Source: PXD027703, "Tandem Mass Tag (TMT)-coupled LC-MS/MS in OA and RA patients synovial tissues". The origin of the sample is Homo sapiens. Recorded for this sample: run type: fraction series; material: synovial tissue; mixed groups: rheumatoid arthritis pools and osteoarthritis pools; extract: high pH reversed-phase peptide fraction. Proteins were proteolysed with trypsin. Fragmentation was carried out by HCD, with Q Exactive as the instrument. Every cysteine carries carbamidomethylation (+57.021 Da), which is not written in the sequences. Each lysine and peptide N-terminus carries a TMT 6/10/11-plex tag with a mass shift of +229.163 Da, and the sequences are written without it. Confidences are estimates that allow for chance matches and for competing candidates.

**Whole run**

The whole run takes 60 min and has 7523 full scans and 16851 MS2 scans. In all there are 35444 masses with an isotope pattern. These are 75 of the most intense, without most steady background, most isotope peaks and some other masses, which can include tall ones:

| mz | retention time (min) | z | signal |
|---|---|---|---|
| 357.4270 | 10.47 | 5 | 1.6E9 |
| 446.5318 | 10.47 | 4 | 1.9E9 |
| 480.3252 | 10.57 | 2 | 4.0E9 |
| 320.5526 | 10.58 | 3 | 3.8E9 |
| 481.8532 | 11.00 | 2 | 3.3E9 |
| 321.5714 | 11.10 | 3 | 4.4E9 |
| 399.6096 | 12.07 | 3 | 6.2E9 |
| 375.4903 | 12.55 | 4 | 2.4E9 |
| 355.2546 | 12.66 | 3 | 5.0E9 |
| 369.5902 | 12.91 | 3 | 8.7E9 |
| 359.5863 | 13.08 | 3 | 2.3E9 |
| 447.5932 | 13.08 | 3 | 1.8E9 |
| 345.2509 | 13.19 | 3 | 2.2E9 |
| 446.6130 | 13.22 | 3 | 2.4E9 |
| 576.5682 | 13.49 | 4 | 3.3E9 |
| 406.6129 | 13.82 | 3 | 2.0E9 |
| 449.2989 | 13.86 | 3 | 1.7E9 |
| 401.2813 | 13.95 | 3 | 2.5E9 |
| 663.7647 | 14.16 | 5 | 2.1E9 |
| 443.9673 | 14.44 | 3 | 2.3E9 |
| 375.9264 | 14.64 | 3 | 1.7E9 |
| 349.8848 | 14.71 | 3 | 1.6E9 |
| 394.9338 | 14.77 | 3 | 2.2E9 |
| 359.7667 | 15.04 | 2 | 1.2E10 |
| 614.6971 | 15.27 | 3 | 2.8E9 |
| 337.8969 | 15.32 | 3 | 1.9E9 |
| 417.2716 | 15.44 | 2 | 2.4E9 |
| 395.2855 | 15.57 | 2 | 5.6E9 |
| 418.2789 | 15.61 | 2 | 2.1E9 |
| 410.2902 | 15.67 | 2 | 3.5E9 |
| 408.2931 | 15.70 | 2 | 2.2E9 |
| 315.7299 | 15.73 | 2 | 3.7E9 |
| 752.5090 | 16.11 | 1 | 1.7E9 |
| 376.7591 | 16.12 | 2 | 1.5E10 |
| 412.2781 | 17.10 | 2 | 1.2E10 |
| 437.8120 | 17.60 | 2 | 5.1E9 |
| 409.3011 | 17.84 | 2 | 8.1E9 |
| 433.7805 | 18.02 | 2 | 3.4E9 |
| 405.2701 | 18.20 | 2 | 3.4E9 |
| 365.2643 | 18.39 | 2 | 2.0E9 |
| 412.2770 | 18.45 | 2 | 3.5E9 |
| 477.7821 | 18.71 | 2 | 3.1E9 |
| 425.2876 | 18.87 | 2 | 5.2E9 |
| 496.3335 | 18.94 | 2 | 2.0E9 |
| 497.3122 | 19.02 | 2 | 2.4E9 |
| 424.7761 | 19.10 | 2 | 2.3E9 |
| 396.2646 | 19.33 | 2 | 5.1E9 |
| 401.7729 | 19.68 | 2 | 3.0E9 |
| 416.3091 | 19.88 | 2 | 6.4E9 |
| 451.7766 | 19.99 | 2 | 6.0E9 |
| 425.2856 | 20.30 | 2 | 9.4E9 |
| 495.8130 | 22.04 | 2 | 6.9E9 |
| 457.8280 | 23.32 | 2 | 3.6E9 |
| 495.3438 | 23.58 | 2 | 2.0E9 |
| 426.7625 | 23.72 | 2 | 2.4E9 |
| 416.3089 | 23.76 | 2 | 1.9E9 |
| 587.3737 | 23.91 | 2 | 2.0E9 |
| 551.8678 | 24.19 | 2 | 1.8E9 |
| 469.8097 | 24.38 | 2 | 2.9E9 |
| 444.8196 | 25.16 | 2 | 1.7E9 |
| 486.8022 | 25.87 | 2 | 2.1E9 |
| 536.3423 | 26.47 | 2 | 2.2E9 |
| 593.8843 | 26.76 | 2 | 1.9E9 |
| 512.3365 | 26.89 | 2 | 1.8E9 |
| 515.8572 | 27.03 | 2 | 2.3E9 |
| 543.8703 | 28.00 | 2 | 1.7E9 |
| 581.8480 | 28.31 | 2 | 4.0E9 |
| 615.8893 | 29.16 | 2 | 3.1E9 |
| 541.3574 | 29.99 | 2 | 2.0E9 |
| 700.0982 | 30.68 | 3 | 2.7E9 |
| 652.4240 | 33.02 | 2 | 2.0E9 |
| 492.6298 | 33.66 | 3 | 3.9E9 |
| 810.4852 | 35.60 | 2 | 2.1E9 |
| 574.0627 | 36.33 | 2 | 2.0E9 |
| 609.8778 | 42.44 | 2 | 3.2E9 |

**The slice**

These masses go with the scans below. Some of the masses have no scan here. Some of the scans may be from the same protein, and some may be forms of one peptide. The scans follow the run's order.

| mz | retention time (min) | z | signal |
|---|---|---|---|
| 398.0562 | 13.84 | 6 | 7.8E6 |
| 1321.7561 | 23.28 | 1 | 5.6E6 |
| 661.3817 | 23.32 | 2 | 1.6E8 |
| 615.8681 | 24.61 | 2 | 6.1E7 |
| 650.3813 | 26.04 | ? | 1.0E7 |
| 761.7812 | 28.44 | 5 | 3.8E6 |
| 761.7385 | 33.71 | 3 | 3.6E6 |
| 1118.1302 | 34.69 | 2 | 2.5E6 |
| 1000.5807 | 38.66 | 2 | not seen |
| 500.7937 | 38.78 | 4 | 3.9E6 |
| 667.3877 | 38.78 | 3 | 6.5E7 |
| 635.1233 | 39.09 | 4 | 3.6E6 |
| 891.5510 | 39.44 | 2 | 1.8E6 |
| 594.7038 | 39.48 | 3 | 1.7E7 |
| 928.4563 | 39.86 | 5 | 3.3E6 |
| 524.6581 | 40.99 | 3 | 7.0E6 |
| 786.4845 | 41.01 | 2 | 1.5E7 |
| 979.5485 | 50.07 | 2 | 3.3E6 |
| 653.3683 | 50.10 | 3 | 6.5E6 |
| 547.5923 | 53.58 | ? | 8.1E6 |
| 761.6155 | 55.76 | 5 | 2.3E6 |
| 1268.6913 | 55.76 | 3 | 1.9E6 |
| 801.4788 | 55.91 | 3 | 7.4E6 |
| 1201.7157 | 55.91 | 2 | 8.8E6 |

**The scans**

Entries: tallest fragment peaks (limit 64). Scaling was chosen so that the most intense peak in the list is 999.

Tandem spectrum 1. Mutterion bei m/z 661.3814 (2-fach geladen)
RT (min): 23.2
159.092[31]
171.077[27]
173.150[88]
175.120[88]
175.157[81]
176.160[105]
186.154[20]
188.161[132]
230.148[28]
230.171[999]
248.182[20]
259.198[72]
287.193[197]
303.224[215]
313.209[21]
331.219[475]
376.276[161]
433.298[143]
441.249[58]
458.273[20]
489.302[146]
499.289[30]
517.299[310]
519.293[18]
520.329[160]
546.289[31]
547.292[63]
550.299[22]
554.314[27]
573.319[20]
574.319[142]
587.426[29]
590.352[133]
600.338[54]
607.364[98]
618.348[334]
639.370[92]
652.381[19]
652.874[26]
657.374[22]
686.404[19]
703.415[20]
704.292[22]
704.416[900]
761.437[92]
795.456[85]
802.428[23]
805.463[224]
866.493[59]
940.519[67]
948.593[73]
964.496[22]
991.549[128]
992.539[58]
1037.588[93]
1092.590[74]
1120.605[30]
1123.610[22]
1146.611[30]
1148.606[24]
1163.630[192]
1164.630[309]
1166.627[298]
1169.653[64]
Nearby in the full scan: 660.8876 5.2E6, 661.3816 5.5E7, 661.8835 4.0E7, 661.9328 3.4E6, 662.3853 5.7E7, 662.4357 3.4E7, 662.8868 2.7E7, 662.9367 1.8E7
Fragment annotation: y(1) 376.276, y(2) 433.298, y(3) 520.329, y(4) 607.364, y(5) 704.416, y(6) 805.463, y(7) 991.549, b(1) 331.219, b(2) 517.299, b(3) 618.348, b(5) 802.428, y(5)-H2O 686.404, b(2)-H2O 499.289, b(3)-H2O 600.338, a(1) 303.224, a(2) 489.302, a(3) 590.352, p-H2O^2 652.381, p-NH3^2 652.874, Imm-W 159.092, cleaved tag 230.171
Likeliest peptide: TWTPSSGK (very strong)
Source protein: Immunoglobulin heavy constant alpha 1 (IGHA1, P01876) (or a close relative)

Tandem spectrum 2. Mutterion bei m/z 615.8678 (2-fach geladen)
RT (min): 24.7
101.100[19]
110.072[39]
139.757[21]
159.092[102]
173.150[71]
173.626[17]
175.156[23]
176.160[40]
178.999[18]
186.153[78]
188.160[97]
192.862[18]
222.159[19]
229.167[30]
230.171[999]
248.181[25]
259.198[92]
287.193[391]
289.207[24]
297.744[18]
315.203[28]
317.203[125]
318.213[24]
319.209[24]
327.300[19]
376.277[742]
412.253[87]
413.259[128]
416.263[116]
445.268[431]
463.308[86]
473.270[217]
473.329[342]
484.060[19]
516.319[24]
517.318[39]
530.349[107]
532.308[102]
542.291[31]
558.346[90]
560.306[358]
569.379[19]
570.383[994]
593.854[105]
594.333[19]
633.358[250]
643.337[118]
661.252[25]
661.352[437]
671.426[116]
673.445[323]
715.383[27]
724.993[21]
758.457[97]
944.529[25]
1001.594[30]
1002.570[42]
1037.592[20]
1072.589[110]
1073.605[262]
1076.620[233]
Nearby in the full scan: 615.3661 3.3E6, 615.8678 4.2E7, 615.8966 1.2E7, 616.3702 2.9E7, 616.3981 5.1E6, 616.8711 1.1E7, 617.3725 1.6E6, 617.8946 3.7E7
Fragment annotation: y(1) 376.277, y(2) 473.329, y(3) 570.383, y(4) 671.426, y(5) 758.457, y(6) 944.529, b(1) 287.193, b(2) 473.270, b(3) 560.306, b(4) 661.352, b(3)-H2O 542.291, b(4)-H2O 643.337, a(1) 259.198, a(3) 532.308, a(4) 633.358, Imm-W 159.092, cleaved tag 230.171
Likeliest peptide: GWSTPPK (very strong)
Source protein: Complement factor H-related protein 1 (CFHR1, Q03591) (or a close relative)

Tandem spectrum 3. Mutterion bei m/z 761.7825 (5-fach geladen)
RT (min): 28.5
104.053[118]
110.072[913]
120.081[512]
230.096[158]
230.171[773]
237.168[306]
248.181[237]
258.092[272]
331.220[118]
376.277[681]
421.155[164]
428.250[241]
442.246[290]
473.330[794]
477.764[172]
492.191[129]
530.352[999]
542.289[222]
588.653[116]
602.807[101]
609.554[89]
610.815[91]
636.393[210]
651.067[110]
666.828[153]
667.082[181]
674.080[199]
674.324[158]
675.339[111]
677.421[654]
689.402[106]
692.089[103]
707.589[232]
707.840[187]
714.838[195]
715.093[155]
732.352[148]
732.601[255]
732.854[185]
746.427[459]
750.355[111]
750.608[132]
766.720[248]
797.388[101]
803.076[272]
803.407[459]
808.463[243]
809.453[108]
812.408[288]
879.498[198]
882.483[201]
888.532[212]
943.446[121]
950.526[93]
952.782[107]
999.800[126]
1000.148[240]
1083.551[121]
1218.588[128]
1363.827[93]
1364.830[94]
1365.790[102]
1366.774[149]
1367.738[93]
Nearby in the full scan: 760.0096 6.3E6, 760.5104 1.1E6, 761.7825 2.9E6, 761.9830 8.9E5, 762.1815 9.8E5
Fragment annotation: y(1) 376.277, y(2) 473.330, y(2)^2 237.168, y(3) 530.352, y(4) 677.421, y(5) 808.463, y(6) 879.498, y(7) 950.526, b(1) 331.220, b(5) 689.402, b(6) 746.427, b(7)^2 442.246, b(8)^2 477.764, b(9) 1083.551, b(9)^2 542.289, b(10)^2 610.815, b(11)^2 675.339, b(13)^2 882.483, b(13)^3 588.653, b(17)^3 766.720, b(18)^3 812.408, b(23)^3 999.800, internal PC-CO 230.096, internal PC 258.092, internal PYC 421.155, internal PCYA 492.191, Imm-M 104.053, Imm-H 110.072, Imm-F 120.081, cleaved tag 230.171
Likeliest peptide: TLTSGGHAEHEGKPYCNHPCYAAMFGPK (very strong)
Source protein: Cysteine-rich protein 1 (CRIP1, P50238)

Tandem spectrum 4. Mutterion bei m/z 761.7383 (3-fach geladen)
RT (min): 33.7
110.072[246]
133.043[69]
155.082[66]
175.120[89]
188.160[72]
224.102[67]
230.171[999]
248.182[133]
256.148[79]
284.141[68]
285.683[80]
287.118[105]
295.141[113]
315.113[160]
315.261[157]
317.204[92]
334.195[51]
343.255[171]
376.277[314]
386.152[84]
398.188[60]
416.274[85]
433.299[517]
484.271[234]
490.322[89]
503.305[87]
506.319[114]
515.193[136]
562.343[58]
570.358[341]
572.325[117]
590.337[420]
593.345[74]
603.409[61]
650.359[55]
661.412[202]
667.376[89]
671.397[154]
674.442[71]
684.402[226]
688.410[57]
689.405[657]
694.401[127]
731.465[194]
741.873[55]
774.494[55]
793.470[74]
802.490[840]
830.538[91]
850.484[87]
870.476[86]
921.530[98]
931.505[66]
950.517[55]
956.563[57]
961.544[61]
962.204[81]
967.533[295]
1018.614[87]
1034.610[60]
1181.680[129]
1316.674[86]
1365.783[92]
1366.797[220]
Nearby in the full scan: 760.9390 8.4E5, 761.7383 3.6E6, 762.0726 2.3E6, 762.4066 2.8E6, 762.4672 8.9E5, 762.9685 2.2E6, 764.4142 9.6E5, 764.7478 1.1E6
Fragment annotation: y(1) 376.277, y(2) 433.299, y(3) 570.358, y(3)^2 285.683, y(4) 684.402, y(5) 870.476, y(6) 967.533, y(6)^2 484.271, b(1) 317.204, b(2) 416.274, b(3) 503.305, b(4) 590.337, b(5) 689.405, b(6) 802.490, b(8) 956.563, b(11) 1316.674, y(4)-NH3 667.376, y(4)-NH3^2 334.195, y(6)-NH3 950.517, b(4)-H2O 572.325, b(5)-H2O 671.397, a(4) 562.343, a(5) 661.412, a(6) 774.494, internal PG 155.082, internal PW-CO 256.148, internal PW 284.141, internal PGC 315.113, internal PGCA 386.152, internal PGCAE 515.193, Imm-H 110.072, Imm-C(cam) 133.043, cleaved tag 230.171
Likeliest peptide: SVSSVLPGCAEPWNHGK (very strong)
Source protein: Immunoglobulin heavy constant alpha 1 (IGHA1, P01876)

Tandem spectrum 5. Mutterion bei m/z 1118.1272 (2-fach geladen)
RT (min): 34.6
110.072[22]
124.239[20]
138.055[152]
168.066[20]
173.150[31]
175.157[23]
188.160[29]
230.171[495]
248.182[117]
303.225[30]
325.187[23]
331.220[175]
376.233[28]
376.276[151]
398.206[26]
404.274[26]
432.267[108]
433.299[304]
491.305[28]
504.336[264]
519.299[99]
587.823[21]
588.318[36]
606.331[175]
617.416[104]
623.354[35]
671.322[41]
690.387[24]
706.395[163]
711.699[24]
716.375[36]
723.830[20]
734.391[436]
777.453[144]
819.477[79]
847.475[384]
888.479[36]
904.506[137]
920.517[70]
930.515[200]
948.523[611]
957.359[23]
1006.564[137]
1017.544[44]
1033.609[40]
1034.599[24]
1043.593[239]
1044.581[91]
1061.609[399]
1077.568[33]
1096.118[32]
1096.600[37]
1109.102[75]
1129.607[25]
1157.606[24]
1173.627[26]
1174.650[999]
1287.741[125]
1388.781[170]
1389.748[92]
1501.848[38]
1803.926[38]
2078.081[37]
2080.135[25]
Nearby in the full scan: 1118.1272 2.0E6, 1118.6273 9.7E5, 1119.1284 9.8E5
Fragment annotation: y(1) 376.276, y(2) 433.299, y(3) 504.336, y(4) 617.416, y(5) 777.453, y(7) 1006.564, y(9) 1174.650, y(9)^2 587.823, y(10) 1287.741, y(11) 1388.781, b(1) 331.220, b(2) 432.267, b(3) 519.299, b(4) 606.331, b(5) 734.391, b(6) 847.475, b(7) 948.523, b(8) 1061.609, y(6)-NH3 888.479, b(4)-H2O 588.318, b(5)-H2O 716.375, b(7)-H2O 930.515, b(8)-H2O 1043.593, b(8)-NH3 1044.581, a(1) 303.225, a(2) 404.274, a(3) 491.305, a(5) 706.395, a(6) 819.477, a(8) 1033.609, internal PATQ 398.206, internal PATQCL 671.322, cleaved tag 230.171
Likeliest peptide: TTSSQLTLPATQCLAGK (very strong)
Source protein: Immunoglobulin heavy constant alpha 1 (IGHA1, P01876)

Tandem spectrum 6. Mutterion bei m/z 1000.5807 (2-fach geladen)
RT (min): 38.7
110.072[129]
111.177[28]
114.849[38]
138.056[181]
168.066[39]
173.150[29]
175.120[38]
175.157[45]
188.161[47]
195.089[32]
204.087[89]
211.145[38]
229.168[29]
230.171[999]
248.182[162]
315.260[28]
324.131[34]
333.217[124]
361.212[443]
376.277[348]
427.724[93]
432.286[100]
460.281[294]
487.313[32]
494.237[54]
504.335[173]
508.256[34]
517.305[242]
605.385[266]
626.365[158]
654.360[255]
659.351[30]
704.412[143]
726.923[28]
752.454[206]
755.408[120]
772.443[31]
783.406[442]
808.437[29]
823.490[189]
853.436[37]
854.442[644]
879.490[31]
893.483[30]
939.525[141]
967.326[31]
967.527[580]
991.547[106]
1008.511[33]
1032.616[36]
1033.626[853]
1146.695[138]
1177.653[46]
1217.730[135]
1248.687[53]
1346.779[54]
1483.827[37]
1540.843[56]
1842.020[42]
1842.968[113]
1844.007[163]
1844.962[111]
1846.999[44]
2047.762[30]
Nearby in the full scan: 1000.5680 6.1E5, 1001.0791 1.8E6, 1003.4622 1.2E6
Fragment annotation: y(1) 376.277, y(2) 504.335, y(3) 605.385, y(4) 752.454, y(5) 823.490, y(7) 1033.626, y(8) 1146.695, y(9) 1217.730, y(10) 1346.779, y(11) 1483.827, b(1) 361.212, b(2) 460.281, b(3) 517.305, b(4) 654.360, b(5) 783.406, b(6) 854.442, b(7) 967.527, b(9) 1177.653, b(10) 1248.687, y(2)-NH3 487.313, a(1) 333.217, a(2) 432.286, a(4) 626.365, a(5) 755.408, a(7) 939.525, internal GH 195.089, internal LP 211.145, internal GHE 324.131, Imm-H 110.072, cleaved tag 230.171
Likeliest peptide: MVGHEALPLAFTQK (very strong)
Source protein: Immunoglobulin heavy constant alpha 1 (IGHA1, P01876) (or a close relative)

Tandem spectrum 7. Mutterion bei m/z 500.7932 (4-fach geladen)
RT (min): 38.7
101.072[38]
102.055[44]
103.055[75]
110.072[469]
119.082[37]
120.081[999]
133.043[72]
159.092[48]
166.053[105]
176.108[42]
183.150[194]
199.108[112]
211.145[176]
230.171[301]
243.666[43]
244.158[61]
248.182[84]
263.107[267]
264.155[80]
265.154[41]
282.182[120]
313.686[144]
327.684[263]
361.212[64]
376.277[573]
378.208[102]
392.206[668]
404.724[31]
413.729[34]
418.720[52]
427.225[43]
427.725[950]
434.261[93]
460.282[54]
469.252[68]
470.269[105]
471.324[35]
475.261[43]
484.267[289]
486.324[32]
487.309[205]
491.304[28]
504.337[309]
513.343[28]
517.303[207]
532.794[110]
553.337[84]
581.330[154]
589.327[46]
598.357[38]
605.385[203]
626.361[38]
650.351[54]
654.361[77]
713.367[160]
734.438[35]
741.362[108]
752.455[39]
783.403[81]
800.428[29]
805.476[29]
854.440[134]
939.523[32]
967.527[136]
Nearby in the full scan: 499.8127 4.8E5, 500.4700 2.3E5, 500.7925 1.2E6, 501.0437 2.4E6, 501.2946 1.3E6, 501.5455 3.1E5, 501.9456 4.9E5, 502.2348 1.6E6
The same neutral mass as scan 6, at another charge and at about the same time. The peaks in common include scan 6's b(4), b(5), b(6), b(7), y(1), y(2), y(3) and y(4).
Fragment annotation: y(1) 376.277, y(2) 504.337, y(3) 605.385, y(4) 752.455, b(1) 361.212, b(2) 460.282, b(3) 517.303, b(4) 654.361, b(4)^2 327.684, b(5) 783.403, b(5)^2 392.206, b(6) 854.440, b(6)^2 427.725, b(7) 967.527, b(7)^2 484.267, b(8)^2 532.794, y(2)-H2O 486.324, y(2)-NH3 487.309, y(2)-NH3^2 244.158, y(4)-H2O 734.438, y(5)-H2O 805.476, b(6)-H2O^2 418.720, b(7)-H2O^2 475.261, internal LP-CO 183.150, internal LP 211.145, internal ALP 282.182, Imm-Q 101.072, Imm-E 102.055, Imm-H 110.072, Imm-F 120.081, cleaved tag 230.171
Likeliest peptide: MVGHEALPLAFTQK (very strong)
Source protein: Immunoglobulin heavy constant alpha 1 (IGHA1, P01876) (or a close relative)

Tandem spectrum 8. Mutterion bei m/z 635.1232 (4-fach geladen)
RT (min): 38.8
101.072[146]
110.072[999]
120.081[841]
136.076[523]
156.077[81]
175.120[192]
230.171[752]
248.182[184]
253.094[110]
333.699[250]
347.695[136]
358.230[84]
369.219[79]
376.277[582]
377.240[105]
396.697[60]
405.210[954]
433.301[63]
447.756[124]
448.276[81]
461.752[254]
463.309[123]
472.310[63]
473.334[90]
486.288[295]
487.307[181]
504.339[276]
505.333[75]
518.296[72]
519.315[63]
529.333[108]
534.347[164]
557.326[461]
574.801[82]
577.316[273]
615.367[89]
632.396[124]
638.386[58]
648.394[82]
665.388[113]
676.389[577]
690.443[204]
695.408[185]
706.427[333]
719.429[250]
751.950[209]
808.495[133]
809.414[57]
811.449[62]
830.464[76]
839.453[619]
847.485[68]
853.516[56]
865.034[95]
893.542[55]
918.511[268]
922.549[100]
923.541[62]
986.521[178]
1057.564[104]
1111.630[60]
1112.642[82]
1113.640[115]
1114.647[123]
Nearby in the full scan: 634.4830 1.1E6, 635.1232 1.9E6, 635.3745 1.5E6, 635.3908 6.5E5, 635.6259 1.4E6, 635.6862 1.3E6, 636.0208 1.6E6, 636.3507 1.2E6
Fragment annotation: y(1) 175.120, y(6) 706.427, y(8) 918.511, y(9)^2 638.386, y(10)^2 695.408, y(11)^2 751.950, y(12)^2 808.495, y(13)^2 865.034, y(14)^2 922.549, y(14)^3 615.367, b(1) 358.230, b(2) 486.288, b(3) 557.326, b(4)^2 347.695, b(5) 809.414, b(5)^2 405.210, b(6)^2 461.752, b(7)^2 518.296, b(5)-NH3^2 396.697, a(3) 529.333, internal HD 253.094, internal NK 472.310, Imm-Q 101.072, Imm-H 110.072, Imm-F 120.081, cleaved tag 230.171
Likeliest peptide: QQAHDLLINKPDGTFLLR (very strong)
Source protein: Signal transducer and activator of transcription 5A (STAT5A, P42229) (or a close relative)

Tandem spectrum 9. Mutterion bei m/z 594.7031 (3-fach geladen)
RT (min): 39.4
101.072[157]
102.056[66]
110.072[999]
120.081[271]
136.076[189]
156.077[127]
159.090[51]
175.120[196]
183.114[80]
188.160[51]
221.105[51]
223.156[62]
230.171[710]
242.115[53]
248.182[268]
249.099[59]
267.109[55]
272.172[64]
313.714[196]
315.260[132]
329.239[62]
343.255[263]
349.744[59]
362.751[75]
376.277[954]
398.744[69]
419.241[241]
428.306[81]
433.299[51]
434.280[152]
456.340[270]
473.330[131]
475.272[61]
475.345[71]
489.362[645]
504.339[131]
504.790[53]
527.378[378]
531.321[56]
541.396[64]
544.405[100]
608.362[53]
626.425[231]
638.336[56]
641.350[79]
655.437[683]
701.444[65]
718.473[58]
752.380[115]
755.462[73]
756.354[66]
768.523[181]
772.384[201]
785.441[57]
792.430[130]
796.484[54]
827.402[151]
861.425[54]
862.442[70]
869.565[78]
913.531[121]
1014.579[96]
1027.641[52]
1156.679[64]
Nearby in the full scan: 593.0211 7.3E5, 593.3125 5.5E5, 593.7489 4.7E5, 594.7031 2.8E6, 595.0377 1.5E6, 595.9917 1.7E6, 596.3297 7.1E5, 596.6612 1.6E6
Fragment annotation: y(1) 376.277, y(2) 489.362, y(3) 626.425, y(3)^2 313.714, y(4) 755.462, y(6) 913.531, y(7) 1014.579, b(1) 343.255, b(2) 456.340, b(3) 527.378, b(4) 655.437, b(5) 768.523, b(6) 869.565, b(8) 1027.641, b(9) 1156.679, a(1) 315.260, internal EH-H2O 249.099, internal EH 267.109, Imm-Q 101.072, Imm-E 102.056, Imm-H 110.072, cleaved tag 230.171
Likeliest peptide: ILAQITGTEHLK (very strong)
Source protein: PDZ and LIM domain protein 5 (PDLIM5, Q96HC4)

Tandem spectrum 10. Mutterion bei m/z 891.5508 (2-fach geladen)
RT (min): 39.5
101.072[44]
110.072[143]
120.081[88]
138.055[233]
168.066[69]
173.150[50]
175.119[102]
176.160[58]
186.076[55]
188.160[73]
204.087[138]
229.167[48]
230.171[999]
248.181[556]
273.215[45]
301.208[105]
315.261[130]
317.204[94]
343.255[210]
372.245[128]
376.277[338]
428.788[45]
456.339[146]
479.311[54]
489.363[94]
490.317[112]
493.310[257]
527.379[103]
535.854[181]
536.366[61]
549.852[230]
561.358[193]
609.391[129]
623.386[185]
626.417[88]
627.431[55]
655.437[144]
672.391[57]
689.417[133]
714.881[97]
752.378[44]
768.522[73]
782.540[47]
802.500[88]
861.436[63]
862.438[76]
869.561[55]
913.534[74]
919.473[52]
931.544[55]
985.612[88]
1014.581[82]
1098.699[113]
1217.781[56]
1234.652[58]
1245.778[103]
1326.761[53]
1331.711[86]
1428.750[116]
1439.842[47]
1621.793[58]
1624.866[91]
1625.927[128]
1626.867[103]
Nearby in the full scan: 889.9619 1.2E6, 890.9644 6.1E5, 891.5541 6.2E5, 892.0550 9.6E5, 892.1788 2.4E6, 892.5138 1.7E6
Same neutral mass as scan 9, at another charge and at about the same time. Recurring here: scan 9's b(4), b(5), b(6), y(1), y(2), y(3), y(6) and y(7).
Fragment annotation: y(1) 376.277, y(2) 489.363, y(3) 626.417, y(6) 913.534, y(7) 1014.581, y(10) 1326.761, y(11) 1439.842, b(1) 343.255, b(2) 456.339, b(3) 527.379, b(4) 655.437, b(5) 768.522, b(6) 869.561, y(3)-NH3 609.391, a(1) 315.261, Imm-Q 101.072, Imm-H 110.072, cleaved tag 230.171
Likeliest peptide: ILAQITGTEHLK (very strong)
Source protein: PDZ and LIM domain protein 5 (PDLIM5, Q96HC4)

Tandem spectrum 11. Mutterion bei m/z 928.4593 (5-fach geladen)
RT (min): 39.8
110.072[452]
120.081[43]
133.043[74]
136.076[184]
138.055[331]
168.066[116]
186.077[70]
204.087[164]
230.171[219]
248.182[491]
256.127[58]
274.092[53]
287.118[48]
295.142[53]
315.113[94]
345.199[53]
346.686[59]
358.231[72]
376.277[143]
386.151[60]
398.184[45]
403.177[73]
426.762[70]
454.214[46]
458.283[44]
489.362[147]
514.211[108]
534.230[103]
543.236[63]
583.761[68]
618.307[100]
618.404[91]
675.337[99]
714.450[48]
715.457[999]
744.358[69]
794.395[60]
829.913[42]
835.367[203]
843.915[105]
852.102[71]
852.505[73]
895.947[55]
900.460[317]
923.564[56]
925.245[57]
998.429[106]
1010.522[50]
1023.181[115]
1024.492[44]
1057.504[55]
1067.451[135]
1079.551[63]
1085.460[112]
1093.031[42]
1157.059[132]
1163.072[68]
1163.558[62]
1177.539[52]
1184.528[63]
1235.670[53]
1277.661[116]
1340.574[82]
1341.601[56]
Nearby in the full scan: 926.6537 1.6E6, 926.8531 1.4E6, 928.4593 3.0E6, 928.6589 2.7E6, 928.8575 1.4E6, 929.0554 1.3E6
Fragment annotation: y(1) 376.277, b(1) 345.199, b(2) 458.283, b(3) 618.307, b(4) 675.337, b(5) 835.367, b(6) 998.429, b(7) 1085.460, b(8) 1184.528, b(7)-H2O 1067.451, b(10)-H2O 1340.574, internal PGC 315.113, internal PGCA 386.151, internal PWN 398.184, Imm-H 110.072, Imm-F 120.081, Imm-C(cam) 133.043, Imm-Y 136.076, cleaved tag 230.171
Likeliest peptide: DLCGCYSVSSVLPGCAEPWNHGKTFTCTAAYPESK at M+1 (moderate); or DLCGCYSVSSVLPGCAEPWN[Deamidated]HGKTFTCTAAYPESK (very weak)
Source protein: Immunoglobulin heavy constant alpha 1 (IGHA1, P01876)

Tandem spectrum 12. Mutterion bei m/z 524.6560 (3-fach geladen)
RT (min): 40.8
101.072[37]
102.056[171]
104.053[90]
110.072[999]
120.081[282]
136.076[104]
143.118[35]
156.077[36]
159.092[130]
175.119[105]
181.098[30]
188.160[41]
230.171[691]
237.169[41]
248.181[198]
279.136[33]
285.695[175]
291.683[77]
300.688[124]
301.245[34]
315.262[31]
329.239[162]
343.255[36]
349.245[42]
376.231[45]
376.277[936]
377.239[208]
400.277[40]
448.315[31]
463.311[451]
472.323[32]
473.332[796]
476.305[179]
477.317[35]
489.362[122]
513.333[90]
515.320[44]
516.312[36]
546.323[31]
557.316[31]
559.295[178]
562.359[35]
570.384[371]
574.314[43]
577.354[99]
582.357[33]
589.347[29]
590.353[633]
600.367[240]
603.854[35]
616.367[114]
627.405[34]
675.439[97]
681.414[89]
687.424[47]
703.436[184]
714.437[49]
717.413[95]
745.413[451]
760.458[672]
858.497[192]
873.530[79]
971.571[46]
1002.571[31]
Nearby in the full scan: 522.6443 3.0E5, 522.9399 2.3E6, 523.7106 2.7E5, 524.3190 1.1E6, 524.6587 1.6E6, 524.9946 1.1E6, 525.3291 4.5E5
Fragment annotation: y(1) 376.277, y(2) 473.332, y(2)^2 237.169, y(3) 570.384, y(3)^2 285.695, b(1) 377.239, b(2) 476.305, b(3) 590.353, b(4) 703.436, b(5) 760.458, b(6) 873.530, y(4)-H2O 681.414, a(1) 349.245, a(2) 448.315, a(3) 562.359, a(4) 675.439, Imm-E 102.056, Imm-F 120.081, cleaved tag 230.171
Likeliest peptide: FVNLGIEPPK (strong)
Source protein: 26S proteasome regulatory subunit 7 (PSMC2, P35998)

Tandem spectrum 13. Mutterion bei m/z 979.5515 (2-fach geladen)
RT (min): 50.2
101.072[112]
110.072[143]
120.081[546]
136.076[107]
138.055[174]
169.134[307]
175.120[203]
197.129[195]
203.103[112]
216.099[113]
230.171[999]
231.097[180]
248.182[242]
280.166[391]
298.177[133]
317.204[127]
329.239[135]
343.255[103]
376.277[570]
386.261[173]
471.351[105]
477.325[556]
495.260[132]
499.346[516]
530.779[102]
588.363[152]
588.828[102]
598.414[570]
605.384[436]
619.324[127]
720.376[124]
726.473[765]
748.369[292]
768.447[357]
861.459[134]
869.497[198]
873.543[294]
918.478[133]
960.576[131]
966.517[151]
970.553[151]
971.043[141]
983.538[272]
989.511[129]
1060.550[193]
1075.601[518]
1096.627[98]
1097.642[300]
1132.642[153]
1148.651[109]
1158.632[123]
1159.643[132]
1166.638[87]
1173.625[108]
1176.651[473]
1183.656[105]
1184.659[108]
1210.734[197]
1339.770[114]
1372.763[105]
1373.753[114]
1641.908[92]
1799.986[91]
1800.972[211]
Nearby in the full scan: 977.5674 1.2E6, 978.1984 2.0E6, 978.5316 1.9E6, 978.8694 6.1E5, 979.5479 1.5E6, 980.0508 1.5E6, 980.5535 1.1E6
Fragment annotation: y(1) 175.120, y(11) 1097.642, y(12) 1210.734, y(13) 1339.770, y(16) 1641.908, b(1) 317.204, b(4) 619.324, b(5) 748.369, b(6) 861.459, b(7) 918.478, b(8) 989.511, b(9) 1060.550, b(10) 1173.625, y(7)-NH3 768.447, a(5) 720.376, p-H2O^2 970.553, p-NH3^2 971.043, Imm-Q 101.072, cleaved tag 230.171
Likeliest peptide: SSSQELGAALAQLVAQR (very strong)
Source protein: 6-phosphogluconolactonase (PGLS, O95336)

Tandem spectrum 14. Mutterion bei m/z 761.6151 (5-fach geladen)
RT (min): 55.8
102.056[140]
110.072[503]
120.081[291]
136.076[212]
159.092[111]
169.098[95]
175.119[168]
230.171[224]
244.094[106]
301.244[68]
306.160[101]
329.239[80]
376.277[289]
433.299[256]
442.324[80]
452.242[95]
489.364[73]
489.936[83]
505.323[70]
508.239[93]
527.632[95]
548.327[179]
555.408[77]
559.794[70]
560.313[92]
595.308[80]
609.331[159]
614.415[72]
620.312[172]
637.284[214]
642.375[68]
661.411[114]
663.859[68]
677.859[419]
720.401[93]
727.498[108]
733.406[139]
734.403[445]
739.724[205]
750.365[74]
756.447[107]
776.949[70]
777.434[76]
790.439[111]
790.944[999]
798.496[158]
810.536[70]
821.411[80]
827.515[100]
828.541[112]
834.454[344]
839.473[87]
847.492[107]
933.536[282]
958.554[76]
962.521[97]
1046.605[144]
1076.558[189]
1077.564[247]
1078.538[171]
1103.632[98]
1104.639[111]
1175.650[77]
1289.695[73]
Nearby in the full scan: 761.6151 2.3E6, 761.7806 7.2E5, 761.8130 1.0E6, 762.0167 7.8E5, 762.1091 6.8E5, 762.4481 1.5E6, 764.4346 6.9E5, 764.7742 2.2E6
Fragment annotation: y(1) 175.119, y(6) 733.406, y(7) 834.454, y(9) 1046.605, y(10) 1175.650, y(11) 1289.695, b(8)^2 559.794, b(9)^2 609.331, b(10)^2 677.859, b(10)^3 452.242, b(11)^2 734.403, b(11)^3 489.936, b(12)^2 790.944, b(12)^3 527.632, b(13)^2 839.473, b(18)^3 739.724, internal NE 244.094, internal PPPSE 508.239, internal PPPSEE 637.284, Imm-E 102.056, Imm-H 110.072, Imm-F 120.081, cleaved tag 230.171
Likeliest peptide: SGNTFRPEVHLLPPPSEELALNELVTLTCLAR at M+1 (strong)
Source protein: Immunoglobulin heavy constant alpha 1 (IGHA1, P01876) (or a close relative)

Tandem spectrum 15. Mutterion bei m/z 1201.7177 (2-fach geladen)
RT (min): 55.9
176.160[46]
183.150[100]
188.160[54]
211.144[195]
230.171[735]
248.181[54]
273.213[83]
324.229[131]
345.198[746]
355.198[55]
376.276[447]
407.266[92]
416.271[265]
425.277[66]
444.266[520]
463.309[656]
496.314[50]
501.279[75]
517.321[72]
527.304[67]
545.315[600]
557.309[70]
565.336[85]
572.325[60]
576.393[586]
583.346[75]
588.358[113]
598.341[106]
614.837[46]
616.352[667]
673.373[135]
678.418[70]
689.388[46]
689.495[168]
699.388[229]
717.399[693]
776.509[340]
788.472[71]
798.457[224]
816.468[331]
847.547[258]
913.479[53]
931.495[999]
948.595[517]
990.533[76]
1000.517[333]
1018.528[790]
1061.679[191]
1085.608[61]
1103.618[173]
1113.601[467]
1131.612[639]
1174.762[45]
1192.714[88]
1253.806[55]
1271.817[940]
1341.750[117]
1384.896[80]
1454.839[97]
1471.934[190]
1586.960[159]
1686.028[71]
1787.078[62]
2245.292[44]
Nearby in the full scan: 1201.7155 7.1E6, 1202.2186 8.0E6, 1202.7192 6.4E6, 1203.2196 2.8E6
Fragment annotation: y(1) 376.276, y(2) 463.309, y(3) 576.393, y(5) 776.509, y(6) 847.547, y(7) 948.595, y(8) 1061.679, y(9) 1174.762, y(10) 1271.817, y(11) 1384.896, y(12) 1471.934, y(13) 1586.960, y(14) 1686.028, y(15) 1787.078, b(1) 345.198, b(2) 444.266, b(3) 545.315, b(4) 616.352, b(5) 717.399, b(6) 816.468, b(7) 931.495, b(8) 1018.528, b(9) 1131.612, b(11) 1341.750, b(12) 1454.839, y(10)-H2O 1253.806, b(3)-H2O 527.304, b(4)-H2O 598.341, b(5)-H2O 699.388, b(6)-H2O 798.457, b(7)-H2O 913.479, b(8)-H2O 1000.517, b(9)-H2O 1113.601, a(2) 416.271, a(3) 517.321, a(4) 588.358, a(6) 788.472, a(8) 990.533, a(9) 1103.618, p-H2O^2 1192.714, internal LP-CO 183.150, internal LP 211.144, internal LPL 324.229, internal PLIT 425.277, internal PLITA 496.314, internal PLITAS 583.346, cleaved tag 230.171
Likeliest peptide: DVTATVDSLPLITASILSK (very strong)
Source protein: Thymidine phosphorylase (TYMP, P19971)

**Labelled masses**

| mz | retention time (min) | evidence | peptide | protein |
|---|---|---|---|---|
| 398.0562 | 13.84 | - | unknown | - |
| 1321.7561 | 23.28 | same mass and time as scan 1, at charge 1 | TWTPSSGK | IGHA1 (or a close relative) |
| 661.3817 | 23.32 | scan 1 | TWTPSSGK | IGHA1 (or a close relative) |
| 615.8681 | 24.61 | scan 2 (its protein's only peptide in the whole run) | GWSTPPK | CFHR1 (or a close relative) (rests on one peptide) |
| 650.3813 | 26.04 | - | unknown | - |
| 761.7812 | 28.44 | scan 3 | TLTSGGHAEHEGKPYCNHPCYAAMFGPK | CRIP1 |
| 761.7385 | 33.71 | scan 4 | SVSSVLPGCAEPWNHGK | IGHA1 |
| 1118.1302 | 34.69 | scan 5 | TTSSQLTLPATQCLAGK | IGHA1 |
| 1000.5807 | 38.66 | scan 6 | MVGHEALPLAFTQK | IGHA1 (or a close relative) |
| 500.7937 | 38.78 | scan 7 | MVGHEALPLAFTQK | IGHA1 (or a close relative) |
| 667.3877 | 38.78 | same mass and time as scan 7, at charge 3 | MVGHEALPLAFTQK | IGHA1 (or a close relative) |
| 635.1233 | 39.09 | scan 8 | QQAHDLLINKPDGTFLLR | STAT5A (or a close relative) |
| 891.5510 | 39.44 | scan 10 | ILAQITGTEHLK | PDLIM5 |
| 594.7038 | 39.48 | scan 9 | ILAQITGTEHLK | PDLIM5 |
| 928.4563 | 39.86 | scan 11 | DLCGCYSVSSVLPGCAEPWNHGKTFTCTAAYPESK at M+1 (uncertain) | IGHA1 |
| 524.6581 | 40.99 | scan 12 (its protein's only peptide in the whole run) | FVNLGIEPPK | PSMC2 (rests on one peptide) |
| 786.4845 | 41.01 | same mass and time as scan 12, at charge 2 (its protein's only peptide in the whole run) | FVNLGIEPPK | PSMC2 (rests on one peptide) |
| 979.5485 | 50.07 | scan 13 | SSSQELGAALAQLVAQR | PGLS |
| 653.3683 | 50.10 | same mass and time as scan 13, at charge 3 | SSSQELGAALAQLVAQR | PGLS |
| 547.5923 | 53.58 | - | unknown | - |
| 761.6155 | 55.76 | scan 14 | SGNTFRPEVHLLPPPSEELALNELVTLTCLAR at M+1 | IGHA1 (or a close relative) |
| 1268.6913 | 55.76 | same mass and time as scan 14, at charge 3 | SGNTFRPEVHLLPPPSEELALNELVTLTCLAR at M+1 | IGHA1 (or a close relative) |
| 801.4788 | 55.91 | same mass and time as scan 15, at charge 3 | DVTATVDSLPLITASILSK | TYMP |
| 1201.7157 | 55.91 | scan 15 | DVTATVDSLPLITASILSK | TYMP |

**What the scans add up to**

- Scans 1, 4, 5, 6, 7, 11 and 14: 6 peptides of Immunoglobulin heavy constant alpha 1 (IGHA1, P01876). These scans cover residues 65-81, 161-168, 178-212, 222-253 and 314-327 of its 398 residues. 3 of the peptides could also come from a close relative.